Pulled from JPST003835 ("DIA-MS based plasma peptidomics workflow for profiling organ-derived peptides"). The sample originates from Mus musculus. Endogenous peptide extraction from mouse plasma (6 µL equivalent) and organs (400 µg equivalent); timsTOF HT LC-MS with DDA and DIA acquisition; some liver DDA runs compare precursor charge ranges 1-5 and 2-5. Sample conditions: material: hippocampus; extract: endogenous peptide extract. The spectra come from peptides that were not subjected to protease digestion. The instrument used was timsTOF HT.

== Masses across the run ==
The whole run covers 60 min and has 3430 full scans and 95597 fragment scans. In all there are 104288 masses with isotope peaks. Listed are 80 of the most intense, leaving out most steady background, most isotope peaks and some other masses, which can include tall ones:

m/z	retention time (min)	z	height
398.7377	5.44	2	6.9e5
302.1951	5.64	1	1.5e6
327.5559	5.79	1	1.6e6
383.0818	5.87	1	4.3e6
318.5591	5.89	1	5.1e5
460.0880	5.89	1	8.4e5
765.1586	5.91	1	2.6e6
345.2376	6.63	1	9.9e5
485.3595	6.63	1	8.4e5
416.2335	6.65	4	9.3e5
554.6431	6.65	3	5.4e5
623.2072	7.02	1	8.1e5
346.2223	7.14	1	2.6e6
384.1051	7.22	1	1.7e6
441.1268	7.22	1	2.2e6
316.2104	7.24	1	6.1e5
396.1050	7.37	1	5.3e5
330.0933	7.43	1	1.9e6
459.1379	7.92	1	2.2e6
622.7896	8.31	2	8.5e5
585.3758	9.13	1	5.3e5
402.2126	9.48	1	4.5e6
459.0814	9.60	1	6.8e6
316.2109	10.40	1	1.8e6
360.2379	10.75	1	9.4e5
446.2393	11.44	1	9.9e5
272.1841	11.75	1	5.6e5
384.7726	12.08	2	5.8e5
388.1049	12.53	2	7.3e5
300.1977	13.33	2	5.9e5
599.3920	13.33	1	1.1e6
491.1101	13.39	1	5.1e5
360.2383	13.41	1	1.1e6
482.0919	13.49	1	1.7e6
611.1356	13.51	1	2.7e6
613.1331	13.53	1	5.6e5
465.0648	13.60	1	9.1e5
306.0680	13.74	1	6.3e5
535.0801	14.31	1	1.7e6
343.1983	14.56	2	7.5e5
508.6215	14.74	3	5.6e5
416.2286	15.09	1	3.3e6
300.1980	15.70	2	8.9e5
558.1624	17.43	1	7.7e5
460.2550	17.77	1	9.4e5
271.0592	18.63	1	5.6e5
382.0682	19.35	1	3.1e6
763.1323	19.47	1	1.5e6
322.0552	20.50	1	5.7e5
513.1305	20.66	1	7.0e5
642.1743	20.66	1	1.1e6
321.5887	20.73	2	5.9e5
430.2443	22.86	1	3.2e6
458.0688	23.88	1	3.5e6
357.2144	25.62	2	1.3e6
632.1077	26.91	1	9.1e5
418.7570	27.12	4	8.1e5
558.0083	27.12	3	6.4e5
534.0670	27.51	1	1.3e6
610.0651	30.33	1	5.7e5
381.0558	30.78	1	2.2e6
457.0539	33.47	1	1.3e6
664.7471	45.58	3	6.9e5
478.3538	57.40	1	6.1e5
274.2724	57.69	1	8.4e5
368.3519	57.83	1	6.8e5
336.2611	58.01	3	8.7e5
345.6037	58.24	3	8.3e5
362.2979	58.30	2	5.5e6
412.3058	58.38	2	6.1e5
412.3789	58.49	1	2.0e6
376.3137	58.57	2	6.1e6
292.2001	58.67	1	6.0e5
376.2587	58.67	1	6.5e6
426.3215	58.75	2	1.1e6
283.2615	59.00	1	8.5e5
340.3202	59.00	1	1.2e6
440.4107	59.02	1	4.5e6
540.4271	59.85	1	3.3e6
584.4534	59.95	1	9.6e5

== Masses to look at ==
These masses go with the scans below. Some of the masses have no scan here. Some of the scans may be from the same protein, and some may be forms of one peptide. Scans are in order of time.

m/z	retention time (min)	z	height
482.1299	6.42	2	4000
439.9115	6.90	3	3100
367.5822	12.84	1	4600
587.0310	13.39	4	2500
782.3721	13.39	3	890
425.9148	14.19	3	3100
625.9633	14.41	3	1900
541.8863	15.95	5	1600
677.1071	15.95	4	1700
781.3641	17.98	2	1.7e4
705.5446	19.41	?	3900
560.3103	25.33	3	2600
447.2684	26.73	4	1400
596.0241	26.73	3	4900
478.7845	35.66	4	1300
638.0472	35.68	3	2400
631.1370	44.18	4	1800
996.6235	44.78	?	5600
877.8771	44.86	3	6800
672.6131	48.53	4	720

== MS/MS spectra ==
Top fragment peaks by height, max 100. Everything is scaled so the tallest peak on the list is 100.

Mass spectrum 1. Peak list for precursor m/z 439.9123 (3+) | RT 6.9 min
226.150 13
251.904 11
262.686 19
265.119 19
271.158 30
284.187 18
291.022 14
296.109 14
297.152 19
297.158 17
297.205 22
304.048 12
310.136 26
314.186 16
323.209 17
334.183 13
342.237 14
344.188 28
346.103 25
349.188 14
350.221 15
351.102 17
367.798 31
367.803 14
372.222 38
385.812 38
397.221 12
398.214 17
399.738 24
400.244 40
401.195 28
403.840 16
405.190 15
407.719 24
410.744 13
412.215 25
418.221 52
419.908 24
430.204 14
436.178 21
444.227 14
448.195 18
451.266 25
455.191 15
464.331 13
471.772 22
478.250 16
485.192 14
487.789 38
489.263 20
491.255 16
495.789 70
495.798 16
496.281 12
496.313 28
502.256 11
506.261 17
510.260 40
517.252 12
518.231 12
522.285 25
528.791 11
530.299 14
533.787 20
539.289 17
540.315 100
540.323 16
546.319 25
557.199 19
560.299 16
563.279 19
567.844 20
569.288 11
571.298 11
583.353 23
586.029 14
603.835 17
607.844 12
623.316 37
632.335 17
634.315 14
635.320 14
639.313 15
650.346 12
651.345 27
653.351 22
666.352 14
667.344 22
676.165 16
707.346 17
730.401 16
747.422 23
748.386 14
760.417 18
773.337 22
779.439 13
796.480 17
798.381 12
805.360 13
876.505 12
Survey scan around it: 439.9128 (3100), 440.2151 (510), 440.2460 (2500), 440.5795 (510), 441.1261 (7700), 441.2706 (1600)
Ion assignments: y3+ (372.22) | y5+ (540.32) | y7+ (796.48) | y9++ (495.79) | y10++ (546.32) | b6+ (650.35) | y6-NH3+ (651.35) | y7-NH3+ (779.44) | y8-NH3+ (876.51) | b3-H2O+ (310.14) | b6-H2O+ (632.34)
Best candidate: EPTPPKQPAQPK
Confidence: 75%

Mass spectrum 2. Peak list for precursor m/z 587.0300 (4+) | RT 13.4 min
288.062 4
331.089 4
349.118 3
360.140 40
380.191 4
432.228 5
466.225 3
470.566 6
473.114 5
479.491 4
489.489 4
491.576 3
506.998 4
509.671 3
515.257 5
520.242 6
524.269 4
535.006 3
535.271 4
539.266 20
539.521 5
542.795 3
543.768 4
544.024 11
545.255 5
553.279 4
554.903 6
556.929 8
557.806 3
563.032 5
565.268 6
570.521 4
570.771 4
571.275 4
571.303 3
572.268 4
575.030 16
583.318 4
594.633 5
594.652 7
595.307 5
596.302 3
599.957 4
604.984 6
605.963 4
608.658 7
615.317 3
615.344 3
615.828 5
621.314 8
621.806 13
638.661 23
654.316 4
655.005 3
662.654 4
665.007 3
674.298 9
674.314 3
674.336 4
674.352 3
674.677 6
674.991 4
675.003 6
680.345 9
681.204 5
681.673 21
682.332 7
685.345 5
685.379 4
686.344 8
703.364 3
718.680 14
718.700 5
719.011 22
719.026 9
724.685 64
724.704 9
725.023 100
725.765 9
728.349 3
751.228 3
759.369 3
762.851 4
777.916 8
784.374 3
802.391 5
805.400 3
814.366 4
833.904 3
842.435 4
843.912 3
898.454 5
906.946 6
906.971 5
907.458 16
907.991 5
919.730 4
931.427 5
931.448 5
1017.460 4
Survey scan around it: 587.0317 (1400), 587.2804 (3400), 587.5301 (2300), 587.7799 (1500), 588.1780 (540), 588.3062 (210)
Ion assignments: y3+ (360.14) | y5+ (545.26) | y6+ (674.30) | y7+ (802.39) | y8+ (931.43) | y8++ (466.23) | y11++ (615.32) | y13+++ (491.58) | y17+++ (638.66) | y18+++ (681.67) | y19+++ (724.69) | y19++++ (543.77) | b17+++ (662.65) | y7-H2O+ (784.37) | y13-NH3++ (728.35) | y19+++ M+1 (725.02)
Best candidate: (+42.01)-MEEVRGENEGKLEKEGKPED
Confidence: 99%

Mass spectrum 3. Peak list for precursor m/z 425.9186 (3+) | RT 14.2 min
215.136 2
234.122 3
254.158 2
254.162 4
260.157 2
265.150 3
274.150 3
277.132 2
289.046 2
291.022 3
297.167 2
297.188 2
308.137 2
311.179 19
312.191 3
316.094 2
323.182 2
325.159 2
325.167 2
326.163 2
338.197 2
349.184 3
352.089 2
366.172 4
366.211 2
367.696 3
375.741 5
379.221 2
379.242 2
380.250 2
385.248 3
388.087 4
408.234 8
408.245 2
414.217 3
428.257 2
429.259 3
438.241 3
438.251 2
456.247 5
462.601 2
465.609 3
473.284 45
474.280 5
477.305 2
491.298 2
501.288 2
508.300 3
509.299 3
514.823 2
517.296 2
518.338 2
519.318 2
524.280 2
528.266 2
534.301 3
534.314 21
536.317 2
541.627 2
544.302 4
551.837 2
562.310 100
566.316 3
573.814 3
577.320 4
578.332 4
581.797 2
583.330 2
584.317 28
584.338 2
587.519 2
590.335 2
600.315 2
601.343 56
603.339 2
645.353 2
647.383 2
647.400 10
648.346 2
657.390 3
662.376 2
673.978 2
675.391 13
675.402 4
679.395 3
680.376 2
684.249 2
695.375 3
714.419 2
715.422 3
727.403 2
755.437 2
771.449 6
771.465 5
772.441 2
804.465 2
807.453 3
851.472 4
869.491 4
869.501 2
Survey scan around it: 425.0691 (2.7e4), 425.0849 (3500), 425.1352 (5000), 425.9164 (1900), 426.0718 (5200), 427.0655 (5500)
Ion assignments: y2+ (260.16) | y4+ (473.28) | y5+ (601.34) | y6+ (714.42) | y7+ (771.45) | b2+ (254.16) | b3+ (311.18) | b4+ (408.23) | b6+ (562.31) | b7+ (675.39) | b7++ (338.20) | y4-NH3+ (456.25) | y5-NH3+ (584.32) | y8-NH3+ (851.47) | b6-H2O+ (544.30) | b7-H2O+ (657.39) | a6+ (534.31) | a7+ (647.40) | internal-PGPP (349.18)
Best candidate: RPGPPGLQGRLQ
Confidence: 90%

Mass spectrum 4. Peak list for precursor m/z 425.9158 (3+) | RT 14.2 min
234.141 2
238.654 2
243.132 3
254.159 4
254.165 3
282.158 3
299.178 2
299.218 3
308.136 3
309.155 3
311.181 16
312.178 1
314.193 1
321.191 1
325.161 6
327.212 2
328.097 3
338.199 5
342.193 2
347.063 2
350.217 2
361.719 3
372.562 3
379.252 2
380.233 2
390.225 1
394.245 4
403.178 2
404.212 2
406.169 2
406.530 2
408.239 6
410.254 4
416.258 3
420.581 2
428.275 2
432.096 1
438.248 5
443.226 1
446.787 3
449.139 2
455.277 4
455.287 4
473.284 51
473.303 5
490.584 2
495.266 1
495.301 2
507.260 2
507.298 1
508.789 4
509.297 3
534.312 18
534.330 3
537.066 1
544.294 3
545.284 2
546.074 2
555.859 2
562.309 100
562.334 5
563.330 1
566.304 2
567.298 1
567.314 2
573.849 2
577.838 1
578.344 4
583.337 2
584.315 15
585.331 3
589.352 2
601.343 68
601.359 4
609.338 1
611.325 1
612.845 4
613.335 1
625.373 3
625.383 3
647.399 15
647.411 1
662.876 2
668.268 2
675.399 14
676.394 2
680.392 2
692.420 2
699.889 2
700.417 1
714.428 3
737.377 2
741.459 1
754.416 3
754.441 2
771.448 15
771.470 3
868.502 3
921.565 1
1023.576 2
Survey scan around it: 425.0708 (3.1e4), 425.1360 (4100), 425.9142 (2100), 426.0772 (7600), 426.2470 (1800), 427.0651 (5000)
The same precursor as scan 3 and at about the same time. The peaks in common include scan 3's b4+, b6+, b7+, b7++, y4+, y5+, y6+ and y7+.
Ion assignments: y3+ (416.26) | y4+ (473.28) | y5+ (601.34) | y6+ (714.43) | y7+ (771.45) | y8+ (868.50) | b2+ (254.16) | b3+ (311.18) | b4+ (408.24) | b6+ (562.31) | b7+ (675.40) | b7++ (338.20) | b10++ (508.79) | y2-NH3+ (243.13) | y5-NH3+ (584.32) | y7-NH3+ (754.42) | b4-H2O+ (390.23) | b6-H2O+ (544.29) | b6-NH3+ (545.28) | a6+ (534.31) | a7+ (647.40) | internal-GPPG (309.16) | internal-GRL (327.21)
Best candidate: RPGPPGLQGRLQ
Confidence: 99%

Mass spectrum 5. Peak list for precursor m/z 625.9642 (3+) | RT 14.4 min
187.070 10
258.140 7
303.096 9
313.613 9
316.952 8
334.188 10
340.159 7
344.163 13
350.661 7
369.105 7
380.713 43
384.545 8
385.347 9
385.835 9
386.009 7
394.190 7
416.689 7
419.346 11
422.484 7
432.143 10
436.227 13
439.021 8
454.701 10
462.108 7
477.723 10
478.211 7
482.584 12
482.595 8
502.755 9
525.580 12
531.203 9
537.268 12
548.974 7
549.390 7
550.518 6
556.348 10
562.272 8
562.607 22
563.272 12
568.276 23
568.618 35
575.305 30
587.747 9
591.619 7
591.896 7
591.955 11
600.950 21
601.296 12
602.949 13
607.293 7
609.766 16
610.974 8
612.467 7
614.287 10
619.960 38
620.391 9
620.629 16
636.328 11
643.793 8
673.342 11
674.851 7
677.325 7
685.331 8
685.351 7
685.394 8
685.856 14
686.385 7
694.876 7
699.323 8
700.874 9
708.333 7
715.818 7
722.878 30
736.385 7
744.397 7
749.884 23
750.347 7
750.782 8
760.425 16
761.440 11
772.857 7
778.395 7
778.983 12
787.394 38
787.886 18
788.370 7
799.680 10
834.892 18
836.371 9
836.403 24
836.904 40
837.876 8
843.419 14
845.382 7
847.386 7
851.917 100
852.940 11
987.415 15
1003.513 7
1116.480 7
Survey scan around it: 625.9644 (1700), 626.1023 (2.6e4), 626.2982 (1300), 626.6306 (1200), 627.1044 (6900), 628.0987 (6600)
Ion assignments: y5+ (575.31) | y7+ (760.43) | y7++ (380.71) | y9+ (1003.51) | y12++ (673.34) | y13++ (722.88) | y14++ (787.39) | y15++ (851.92) | y15+++ (568.28) | b2+ (303.10) | b3+ (432.14) | b4+ (531.20) | b5++ (344.16) | b8+ (987.42) | b9+ (1116.48) | b14++ (836.40) | y2-H2O+ (187.07) | y6-H2O+ (685.39) | y6-NH3+ (686.39) | y8-H2O++ (436.23) | y14-H2O++ (778.40) | y15-NH3++ (843.42) | b12-NH3++ (699.32) | prec-H2O+++ (619.96) | b14++ M+1 (836.90)
Best candidate: (+42.01)-MEEVRGENEGKLEKEG
Confidence: 99%

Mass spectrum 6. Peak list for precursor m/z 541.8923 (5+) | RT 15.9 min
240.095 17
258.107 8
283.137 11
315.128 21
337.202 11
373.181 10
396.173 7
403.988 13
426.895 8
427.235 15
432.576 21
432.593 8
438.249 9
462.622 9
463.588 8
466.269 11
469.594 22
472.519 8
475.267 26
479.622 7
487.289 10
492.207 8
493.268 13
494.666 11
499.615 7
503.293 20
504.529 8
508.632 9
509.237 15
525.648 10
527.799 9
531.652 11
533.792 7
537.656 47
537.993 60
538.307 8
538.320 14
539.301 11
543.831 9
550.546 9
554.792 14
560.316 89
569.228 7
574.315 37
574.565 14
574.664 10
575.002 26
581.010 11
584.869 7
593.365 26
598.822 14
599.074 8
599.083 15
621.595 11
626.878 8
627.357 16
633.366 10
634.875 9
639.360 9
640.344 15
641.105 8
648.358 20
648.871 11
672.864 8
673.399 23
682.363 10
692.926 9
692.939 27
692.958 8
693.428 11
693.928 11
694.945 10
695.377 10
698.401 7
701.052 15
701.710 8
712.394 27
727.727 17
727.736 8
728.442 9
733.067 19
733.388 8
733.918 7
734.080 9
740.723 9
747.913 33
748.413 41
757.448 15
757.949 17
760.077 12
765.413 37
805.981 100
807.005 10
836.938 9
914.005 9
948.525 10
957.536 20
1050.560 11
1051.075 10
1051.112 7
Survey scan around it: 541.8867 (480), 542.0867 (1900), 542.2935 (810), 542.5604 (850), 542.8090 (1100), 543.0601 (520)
Ion assignments: y7++ (487.29) | y8++ (543.83) | y9++ (593.37) | y11++ (692.93) | y12++ (757.45) | y13++ (805.98) | y13+++ (537.66) | y15++ (914.01) | y16++ (957.54) | y18++ (1050.56) | y19+++ (733.07) | y20+++ (765.41) | b2+ (258.11) | b3+ (315.13) | b5+ (509.24) | y16-H2O++ (948.53) | b2-H2O+ (240.10) | b5-NH3+ (492.21) | y13+++ M+1 (537.99) | y11++ M+1 (693.43) | y11++ M+2 (693.93) | y12++ M+1 (757.95)
Best candidate: (+42.01)-SQGPPPGESSEPEAKVLHTKRLYR
Confidence: 90%

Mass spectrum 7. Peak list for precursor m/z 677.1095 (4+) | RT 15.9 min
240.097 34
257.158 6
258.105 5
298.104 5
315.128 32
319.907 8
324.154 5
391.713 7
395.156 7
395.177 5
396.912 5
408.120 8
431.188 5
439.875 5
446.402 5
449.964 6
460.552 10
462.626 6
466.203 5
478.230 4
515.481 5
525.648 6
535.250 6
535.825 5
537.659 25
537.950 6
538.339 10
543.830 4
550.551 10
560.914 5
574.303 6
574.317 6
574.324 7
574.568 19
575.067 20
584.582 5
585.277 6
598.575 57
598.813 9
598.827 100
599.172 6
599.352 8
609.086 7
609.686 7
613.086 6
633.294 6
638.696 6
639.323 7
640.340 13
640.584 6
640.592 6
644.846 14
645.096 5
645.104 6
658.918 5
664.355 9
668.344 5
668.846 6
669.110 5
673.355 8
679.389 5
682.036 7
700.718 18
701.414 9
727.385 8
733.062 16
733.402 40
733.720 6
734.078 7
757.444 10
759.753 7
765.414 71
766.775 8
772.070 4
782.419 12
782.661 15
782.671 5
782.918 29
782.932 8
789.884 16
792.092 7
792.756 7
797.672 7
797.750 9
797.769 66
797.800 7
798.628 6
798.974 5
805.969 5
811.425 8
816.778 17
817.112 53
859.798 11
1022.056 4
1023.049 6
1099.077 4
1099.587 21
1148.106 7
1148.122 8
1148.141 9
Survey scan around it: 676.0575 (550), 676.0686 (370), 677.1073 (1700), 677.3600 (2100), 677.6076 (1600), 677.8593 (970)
Same neutral mass as scan 6, in a different charge state and at about the same time. Shared peaks include that scan's b2+, b3+, y8++, y12++, y13++, y13+++, y19+++ and y20+++.
Ion assignments: y8++ (543.83) | y12++ (757.44) | y13++ (805.97) | y13+++ (537.66) | y15+++ (609.69) | y16+++ (638.70) | y17++ (1022.06) | y18+++ (700.72) | y19++ (1099.08) | y19+++ (733.06) | y20+++ (765.41) | y21+++ (797.77) | y21++++ (598.58) | y22+++ (816.78) | y23++++ (644.85) | b2+ (258.11) | b3+ (315.13) | b2-H2O+ (240.10) | b3-NH3+ (298.10) | b4-NH3+ (395.16) | internal-PPPGE (478.23) | y21++++ M+1 (598.83) | y23++++ M+1 (645.10) | y19+++ M+1 (733.40)
Best candidate: (+42.01)-SQGPPPGESSEPEAKVLHTKRLYR
Confidence: 90%

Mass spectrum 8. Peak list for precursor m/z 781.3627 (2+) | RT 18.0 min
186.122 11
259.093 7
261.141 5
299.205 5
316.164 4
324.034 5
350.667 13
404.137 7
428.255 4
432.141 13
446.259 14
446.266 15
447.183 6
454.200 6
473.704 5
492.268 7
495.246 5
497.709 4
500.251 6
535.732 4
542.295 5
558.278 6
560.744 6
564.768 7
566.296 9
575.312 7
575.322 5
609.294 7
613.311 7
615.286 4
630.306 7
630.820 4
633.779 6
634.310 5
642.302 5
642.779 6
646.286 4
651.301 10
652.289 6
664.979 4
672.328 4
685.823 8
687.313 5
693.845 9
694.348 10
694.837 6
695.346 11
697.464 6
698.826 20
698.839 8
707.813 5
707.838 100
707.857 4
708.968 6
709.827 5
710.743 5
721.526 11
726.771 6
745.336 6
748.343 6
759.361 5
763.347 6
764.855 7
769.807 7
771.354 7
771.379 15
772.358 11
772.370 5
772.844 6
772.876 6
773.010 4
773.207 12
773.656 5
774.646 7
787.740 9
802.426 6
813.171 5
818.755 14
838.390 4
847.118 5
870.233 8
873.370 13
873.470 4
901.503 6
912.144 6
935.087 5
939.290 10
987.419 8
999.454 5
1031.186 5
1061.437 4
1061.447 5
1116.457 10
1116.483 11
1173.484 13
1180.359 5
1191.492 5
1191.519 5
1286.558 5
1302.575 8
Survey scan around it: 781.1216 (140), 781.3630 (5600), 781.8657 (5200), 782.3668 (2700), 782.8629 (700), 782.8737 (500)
Compared with scan 5, this peptide measures about 314.16 Da lighter. Shared peaks include scan 5's b3+, b8+ and b9+. Moved by the same mass, divided by the ion's charge: scan 5's y5+ to 261.14 (y2+ here), y7+ to 446.26 (y4+ here), y14++ to 630.31 (y11++ here), y15++ to 694.84 (y12++ here).
Ion assignments: y2+ (261.14) | y4+ (446.26) | y5+ (575.31) | y11++ (630.31) | y12++ (694.84) | b3+ (432.14) | b5+ (687.31) | b7+ (873.37) | b8+ (987.42) | b9+ (1116.46) | b10+ (1173.48) | b11++ (651.30) | b12++ (707.84) | y4-H2O+ (428.26) | y5-NH3+ (558.28) | y6-NH3+ (672.33) | y12-H2O++ (685.82) | b11-NH3++ (642.78) | b12-H2O++ (698.83) | prec-H2O++ (772.36) | prec-NH3++ (772.84) | internal-GKL (299.21)
Best candidate: (+42.01)-MEEVRGENEGKLE
Confidence: 99%

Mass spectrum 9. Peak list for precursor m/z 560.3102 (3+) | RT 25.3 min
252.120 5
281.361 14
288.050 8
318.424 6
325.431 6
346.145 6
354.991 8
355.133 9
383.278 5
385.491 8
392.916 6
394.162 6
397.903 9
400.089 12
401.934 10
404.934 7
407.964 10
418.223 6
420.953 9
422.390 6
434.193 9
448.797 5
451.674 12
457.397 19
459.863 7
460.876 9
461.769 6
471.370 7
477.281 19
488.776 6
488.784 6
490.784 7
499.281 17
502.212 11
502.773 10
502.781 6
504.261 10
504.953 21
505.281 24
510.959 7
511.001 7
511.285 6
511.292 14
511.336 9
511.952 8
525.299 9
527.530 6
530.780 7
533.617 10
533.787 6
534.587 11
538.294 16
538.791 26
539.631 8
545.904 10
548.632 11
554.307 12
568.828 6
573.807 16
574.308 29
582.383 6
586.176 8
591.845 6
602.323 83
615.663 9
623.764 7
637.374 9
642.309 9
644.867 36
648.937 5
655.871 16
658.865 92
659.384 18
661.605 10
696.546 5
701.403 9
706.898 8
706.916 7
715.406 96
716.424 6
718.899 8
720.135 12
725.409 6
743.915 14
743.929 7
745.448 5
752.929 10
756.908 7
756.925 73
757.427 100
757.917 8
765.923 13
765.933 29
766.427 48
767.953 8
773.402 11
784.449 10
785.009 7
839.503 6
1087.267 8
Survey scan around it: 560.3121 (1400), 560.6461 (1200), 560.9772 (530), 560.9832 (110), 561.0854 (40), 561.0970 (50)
Ion assignments: b3+ (383.28) | b4+ (511.34) | b9++ (502.77) | b10++ (538.29) | b11++ (573.81) | b12++ (602.32) | b13++ (658.87) | b14++ (715.41) | b15++ (765.93) | b14-NH3++ (706.90) | b15-H2O++ (756.93) | prec-H2O+++ (554.31) | b15-H2O++ M+1 (757.43)
Best candidate: RLLQANGNHAAGILTM-(-0.98)
Confidence: 99%

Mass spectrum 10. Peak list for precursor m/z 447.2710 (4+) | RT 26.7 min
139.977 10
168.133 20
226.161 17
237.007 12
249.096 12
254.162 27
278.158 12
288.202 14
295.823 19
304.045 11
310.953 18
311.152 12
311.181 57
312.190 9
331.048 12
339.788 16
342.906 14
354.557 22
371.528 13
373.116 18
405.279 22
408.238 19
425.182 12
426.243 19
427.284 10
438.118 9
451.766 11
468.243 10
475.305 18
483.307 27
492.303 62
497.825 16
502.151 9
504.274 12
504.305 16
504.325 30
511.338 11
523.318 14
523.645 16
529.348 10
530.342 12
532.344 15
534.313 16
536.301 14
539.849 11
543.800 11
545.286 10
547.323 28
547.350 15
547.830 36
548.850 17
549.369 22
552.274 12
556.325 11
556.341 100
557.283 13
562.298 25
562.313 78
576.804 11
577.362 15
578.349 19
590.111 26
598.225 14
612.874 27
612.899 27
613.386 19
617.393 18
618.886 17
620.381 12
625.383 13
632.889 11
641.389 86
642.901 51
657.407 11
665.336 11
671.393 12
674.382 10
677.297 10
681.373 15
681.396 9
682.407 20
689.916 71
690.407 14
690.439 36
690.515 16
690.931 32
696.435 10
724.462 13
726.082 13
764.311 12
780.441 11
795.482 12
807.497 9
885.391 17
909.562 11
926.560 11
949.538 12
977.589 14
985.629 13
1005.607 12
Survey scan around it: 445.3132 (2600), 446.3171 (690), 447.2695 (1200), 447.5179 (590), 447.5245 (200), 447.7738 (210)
Against scan 3, this peptide measures about 510.32 Da heavier. Shared peaks include that scan's b2+, b3+, b4+ and b6+.
Ion assignments: y4+ (529.35) | y5+ (657.41) | y8++ (492.30) | y9++ (556.34) | y10++ (612.87) | y11++ (641.39) | y12++ (689.92) | b2+ (254.16) | b3+ (311.18) | b4+ (408.24) | b6+ (562.31) | b15+++ (547.32) | y4-H2O+ (511.34) | y7-NH3+ (909.56) | y9-NH3++ (547.83) | y11-NH3++ (632.89) | y12-NH3++ (681.40) | b6-NH3+ (545.29) | b11-H2O++ (556.33) | a6+ (534.31)
Best candidate: RPGPPGLQGRLQRLLQ
Confidence: 99%

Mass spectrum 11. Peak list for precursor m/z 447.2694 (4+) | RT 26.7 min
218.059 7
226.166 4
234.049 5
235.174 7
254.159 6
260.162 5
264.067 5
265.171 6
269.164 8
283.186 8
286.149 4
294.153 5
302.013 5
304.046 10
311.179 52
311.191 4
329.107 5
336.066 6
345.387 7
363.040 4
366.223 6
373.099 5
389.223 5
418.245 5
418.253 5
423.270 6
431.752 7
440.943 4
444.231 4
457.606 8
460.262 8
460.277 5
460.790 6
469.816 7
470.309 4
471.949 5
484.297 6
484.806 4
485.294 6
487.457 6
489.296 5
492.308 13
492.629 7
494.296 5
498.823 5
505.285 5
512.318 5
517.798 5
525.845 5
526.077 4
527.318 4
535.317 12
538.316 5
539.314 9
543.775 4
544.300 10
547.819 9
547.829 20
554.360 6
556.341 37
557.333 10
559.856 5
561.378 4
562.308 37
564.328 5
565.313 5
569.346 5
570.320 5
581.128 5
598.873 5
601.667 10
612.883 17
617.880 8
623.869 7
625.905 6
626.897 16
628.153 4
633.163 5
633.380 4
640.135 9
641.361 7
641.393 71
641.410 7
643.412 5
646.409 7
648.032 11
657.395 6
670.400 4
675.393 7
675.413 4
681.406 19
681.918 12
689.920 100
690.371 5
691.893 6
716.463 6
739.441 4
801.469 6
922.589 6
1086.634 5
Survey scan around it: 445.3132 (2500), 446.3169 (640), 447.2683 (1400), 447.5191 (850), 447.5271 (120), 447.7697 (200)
Same precursor as scan 10 and at about the same time. Shared peaks include that scan's b3+, b6+, y5+, y8++, y9++, y10++, y11++ and y12++.
Ion assignments: y2+ (260.16) | y4++ (265.17) | y5+ (657.40) | y8++ (492.31) | y9++ (556.34) | y10++ (612.88) | y11++ (641.39) | y12++ (689.92) | y12+++ (460.28) | y13+++ (492.63) | b2+ (254.16) | b3+ (311.18) | b5+ (505.29) | b6+ (562.31) | b7+ (675.39) | b13+++ (471.95) | y4-NH3+ (512.32) | y9-NH3++ (547.83) | y12-NH3++ (681.41) | b3-NH3+ (294.15) | b6-H2O+ (544.30) | a2+ (226.17) | a3+ (283.19)
Best candidate: RPGPPGLQGRLQRLLQ
Confidence: 99%

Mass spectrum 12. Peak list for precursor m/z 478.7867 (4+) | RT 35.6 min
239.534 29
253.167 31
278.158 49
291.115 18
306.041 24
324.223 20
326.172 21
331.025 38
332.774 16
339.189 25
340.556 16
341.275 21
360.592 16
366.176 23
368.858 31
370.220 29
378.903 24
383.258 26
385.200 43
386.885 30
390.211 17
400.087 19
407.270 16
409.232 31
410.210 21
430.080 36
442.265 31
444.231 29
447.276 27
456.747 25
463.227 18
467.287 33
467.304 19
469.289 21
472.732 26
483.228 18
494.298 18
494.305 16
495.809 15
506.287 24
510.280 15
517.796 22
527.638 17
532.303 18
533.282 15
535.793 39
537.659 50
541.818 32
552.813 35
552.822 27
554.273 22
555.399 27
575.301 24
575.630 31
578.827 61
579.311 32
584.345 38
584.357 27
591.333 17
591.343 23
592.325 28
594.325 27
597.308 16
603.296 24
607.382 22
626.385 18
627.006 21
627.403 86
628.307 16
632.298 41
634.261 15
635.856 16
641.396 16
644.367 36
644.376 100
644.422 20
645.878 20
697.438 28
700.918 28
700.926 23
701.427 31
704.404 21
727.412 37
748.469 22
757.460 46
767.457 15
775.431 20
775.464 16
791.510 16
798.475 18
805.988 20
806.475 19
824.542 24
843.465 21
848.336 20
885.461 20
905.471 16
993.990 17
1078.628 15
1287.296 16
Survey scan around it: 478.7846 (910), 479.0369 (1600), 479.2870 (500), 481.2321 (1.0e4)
Ion assignments: y4+ (463.23) | y6+ (704.40) | y12++ (644.38) | y13++ (700.92) | y14++ (757.46) | y15++ (805.99) | y15+++ (537.66) | y8-NH3++ (444.23) | y11-H2O++ (578.83) | y11-NH3++ (579.31) | y12-NH3++ (635.86) | b5-H2O+ (494.30) | b6-H2O+ (607.38) | b8-H2O+ (791.51)
Best candidate: SLTPLIIAAKEAIKNSSR
Confidence: 90%

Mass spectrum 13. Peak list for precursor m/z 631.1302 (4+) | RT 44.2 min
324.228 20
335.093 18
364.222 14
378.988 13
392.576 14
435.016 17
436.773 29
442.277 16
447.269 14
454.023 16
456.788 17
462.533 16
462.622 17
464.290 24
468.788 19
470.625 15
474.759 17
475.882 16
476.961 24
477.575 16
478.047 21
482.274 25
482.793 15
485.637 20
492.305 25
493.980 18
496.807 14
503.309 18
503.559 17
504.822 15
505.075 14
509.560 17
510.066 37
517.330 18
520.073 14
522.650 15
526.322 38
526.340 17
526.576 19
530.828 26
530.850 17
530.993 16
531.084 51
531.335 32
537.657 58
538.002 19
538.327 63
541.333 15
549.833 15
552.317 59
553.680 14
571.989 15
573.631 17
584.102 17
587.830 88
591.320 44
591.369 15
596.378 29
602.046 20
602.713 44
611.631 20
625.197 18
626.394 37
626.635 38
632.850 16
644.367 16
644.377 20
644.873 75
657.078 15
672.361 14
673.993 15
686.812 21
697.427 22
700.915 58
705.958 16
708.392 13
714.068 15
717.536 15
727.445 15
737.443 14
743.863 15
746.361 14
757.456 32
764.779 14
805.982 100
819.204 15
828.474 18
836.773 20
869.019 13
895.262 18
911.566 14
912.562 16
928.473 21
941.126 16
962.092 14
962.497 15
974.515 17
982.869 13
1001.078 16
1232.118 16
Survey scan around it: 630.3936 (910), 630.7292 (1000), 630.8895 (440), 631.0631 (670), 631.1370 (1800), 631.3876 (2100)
Compared with scan 12, the neutral mass is about 609.37 Da heavier. Shared peaks include that scan's y12++, y13++, y14++, y15++ and y15+++.
Ion assignments: y5+ (591.32) | y10++ (552.32) | y11++ (587.83) | y12++ (644.38) | y13++ (700.92) | y14++ (757.46) | y15++ (805.98) | y15+++ (537.66) | b7+ (697.43) | prec-H2O++++ (626.64) | internal-PLI (324.23)
Best candidate: LAKPLSSLTPLIIAAKEAIKNSSR
Confidence: 90%

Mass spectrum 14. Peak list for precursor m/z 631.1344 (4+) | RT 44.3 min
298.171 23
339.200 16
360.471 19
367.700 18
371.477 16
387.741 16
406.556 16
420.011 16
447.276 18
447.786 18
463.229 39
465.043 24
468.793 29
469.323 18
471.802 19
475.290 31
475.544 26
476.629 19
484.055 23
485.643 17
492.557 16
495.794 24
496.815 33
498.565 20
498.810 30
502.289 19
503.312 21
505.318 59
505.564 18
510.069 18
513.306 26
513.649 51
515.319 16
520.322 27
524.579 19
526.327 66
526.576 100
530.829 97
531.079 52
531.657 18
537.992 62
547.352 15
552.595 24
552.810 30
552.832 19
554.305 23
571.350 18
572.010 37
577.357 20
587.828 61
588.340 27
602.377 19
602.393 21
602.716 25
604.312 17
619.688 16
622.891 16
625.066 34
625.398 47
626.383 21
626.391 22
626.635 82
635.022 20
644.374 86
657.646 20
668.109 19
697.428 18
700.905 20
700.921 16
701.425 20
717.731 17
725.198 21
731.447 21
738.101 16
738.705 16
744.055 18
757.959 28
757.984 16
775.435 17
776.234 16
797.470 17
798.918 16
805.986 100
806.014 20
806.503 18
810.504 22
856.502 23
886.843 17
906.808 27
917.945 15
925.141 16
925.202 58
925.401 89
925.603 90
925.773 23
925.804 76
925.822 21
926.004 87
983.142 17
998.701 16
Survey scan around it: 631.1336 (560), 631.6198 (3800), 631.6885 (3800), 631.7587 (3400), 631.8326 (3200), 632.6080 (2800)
Same precursor as scan 13 and at about the same time. The peaks in common include scan 13's b7+, y11++, y12++, y13++ and y15++.
Ion assignments: y4+ (463.23) | y7+ (775.44) | y11++ (587.83) | y12++ (644.37) | y13++ (700.92) | y15++ (805.99) | y16++ (856.50) | y16+++ (571.35) | b7+ (697.43) | b8+ (810.50) | y15-NH3++ (797.47) | b9-H2O++ (447.28) | b10-H2O++ (495.79) | b11-NH3++ (552.83) | prec-H2O++++ (626.64) | y13++ M+1 (701.43)
Best candidate: LAKPLSSLTPLIIAAKEAIKNSSR
Confidence: 90%

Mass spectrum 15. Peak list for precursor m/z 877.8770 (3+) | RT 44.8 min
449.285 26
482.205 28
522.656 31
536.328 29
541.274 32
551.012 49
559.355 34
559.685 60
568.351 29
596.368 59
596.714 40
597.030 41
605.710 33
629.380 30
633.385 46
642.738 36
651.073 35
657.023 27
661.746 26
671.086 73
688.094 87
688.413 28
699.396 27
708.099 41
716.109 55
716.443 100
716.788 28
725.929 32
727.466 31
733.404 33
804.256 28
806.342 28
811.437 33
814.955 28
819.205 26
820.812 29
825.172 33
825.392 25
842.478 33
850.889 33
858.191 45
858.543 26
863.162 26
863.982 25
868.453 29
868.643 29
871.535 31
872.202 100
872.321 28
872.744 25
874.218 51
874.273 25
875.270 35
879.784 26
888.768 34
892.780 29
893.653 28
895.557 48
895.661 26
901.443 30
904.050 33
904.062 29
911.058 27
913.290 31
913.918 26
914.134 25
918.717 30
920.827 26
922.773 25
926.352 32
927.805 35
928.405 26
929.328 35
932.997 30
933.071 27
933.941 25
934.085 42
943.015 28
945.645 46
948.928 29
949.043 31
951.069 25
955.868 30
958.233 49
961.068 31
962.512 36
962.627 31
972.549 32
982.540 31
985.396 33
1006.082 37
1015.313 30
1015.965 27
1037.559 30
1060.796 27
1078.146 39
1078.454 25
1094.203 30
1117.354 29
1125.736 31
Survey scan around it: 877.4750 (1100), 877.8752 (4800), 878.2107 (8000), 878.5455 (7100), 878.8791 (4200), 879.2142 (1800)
Ion assignments: none
Best candidate: unknown

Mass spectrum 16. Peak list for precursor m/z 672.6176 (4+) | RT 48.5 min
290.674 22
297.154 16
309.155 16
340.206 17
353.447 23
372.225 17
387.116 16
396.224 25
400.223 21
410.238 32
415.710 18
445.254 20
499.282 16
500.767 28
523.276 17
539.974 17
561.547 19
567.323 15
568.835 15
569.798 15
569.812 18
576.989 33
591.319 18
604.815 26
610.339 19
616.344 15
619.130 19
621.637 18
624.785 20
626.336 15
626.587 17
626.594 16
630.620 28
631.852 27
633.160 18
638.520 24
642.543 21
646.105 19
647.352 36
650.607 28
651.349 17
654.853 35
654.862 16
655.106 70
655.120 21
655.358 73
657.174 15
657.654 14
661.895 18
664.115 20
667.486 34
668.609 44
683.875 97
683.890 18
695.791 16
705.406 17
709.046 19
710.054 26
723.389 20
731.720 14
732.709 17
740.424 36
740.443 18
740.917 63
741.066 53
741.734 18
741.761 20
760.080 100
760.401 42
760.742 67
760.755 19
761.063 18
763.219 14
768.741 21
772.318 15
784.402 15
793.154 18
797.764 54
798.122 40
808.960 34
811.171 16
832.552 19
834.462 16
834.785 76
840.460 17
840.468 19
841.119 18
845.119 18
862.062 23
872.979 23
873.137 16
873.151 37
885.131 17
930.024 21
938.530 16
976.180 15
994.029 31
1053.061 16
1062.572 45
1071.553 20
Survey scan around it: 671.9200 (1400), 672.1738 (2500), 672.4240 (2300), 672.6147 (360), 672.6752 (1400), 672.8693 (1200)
Ion assignments: y6++ (372.23) | y10++ (610.34) | y11++ (683.88) | y12++ (740.42) | y13++ (808.96) | y14++ (872.98) | y16++ (994.03) | y17++ (1062.57) | y18+++ (741.07) | y19+++ (760.08) | y20+++ (797.76) | y21+++ (840.46) | y22++++ (654.85) | b3+ (297.15) | b4+ (410.24) | b8++ (415.71) | b10+ (1071.55) | b11++ (604.82) | y4-NH3+ (499.28) | internal-PQLG (396.22) | y22++++ M+1 (655.11) | y22++++ M+2 (655.36)
Best candidate: APQLGPHELQHIFSFLEARDLLR
Confidence: 99%

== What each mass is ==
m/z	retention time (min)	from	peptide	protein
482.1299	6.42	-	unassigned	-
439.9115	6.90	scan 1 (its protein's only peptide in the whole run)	EPTPPKQPAQPK (uncertain)	Psap, if the peptide is right (rests on one peptide)
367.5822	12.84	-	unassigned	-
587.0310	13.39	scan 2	(+42.01)-MEEVRGENEGKLEKEGKPED	Tceal3
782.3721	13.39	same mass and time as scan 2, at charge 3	(+42.01)-MEEVRGENEGKLEKEGKPED	Tceal3
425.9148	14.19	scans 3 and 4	RPGPPGLQGRLQ	Hcrt
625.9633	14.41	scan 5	(+42.01)-MEEVRGENEGKLEKEG	Tceal3
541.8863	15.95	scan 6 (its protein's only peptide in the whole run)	(+42.01)-SQGPPPGESSEPEAKVLHTKRLYR	Smg5 (rests on one peptide)
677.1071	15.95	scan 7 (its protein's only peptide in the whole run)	(+42.01)-SQGPPPGESSEPEAKVLHTKRLYR	Smg5 (rests on one peptide)
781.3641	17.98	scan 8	(+42.01)-MEEVRGENEGKLE	Tceal3
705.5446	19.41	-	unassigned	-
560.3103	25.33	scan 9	RLLQANGNHAAGILTM-(-0.98)	Hcrt
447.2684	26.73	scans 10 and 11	RPGPPGLQGRLQRLLQ	Hcrt
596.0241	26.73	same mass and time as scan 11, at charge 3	RPGPPGLQGRLQRLLQ	Hcrt
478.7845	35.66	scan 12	SLTPLIIAAKEAIKNSSR	Pak3
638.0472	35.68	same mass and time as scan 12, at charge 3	SLTPLIIAAKEAIKNSSR	Pak3
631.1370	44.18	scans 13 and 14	LAKPLSSLTPLIIAAKEAIKNSSR	Pak3
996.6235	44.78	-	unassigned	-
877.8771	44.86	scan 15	unassigned	-
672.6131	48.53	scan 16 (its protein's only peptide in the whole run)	APQLGPHELQHIFSFLEARDLLR	Fbxw17 (rests on one peptide)

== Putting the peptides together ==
- Scans 2, 5 and 8: 3 peptides of Transcription elongation factor A protein-like 3 (Tceal3, Q8R0A5). These scans cover residues 1-20 of its 200 residues.
- Scans 3, 4, 9, 10 and 11: 3 peptides of Hypocretin neuropeptide precursor (Hcrt, O55241). These scans cover residues 69-96 of its 130 residues.
- Scans 12, 13 and 14: 2 peptides of Serine/threonine-protein kinase PAK 3 (Pak3, Q61036). These scans cover residues 536-559 of its 559 residues.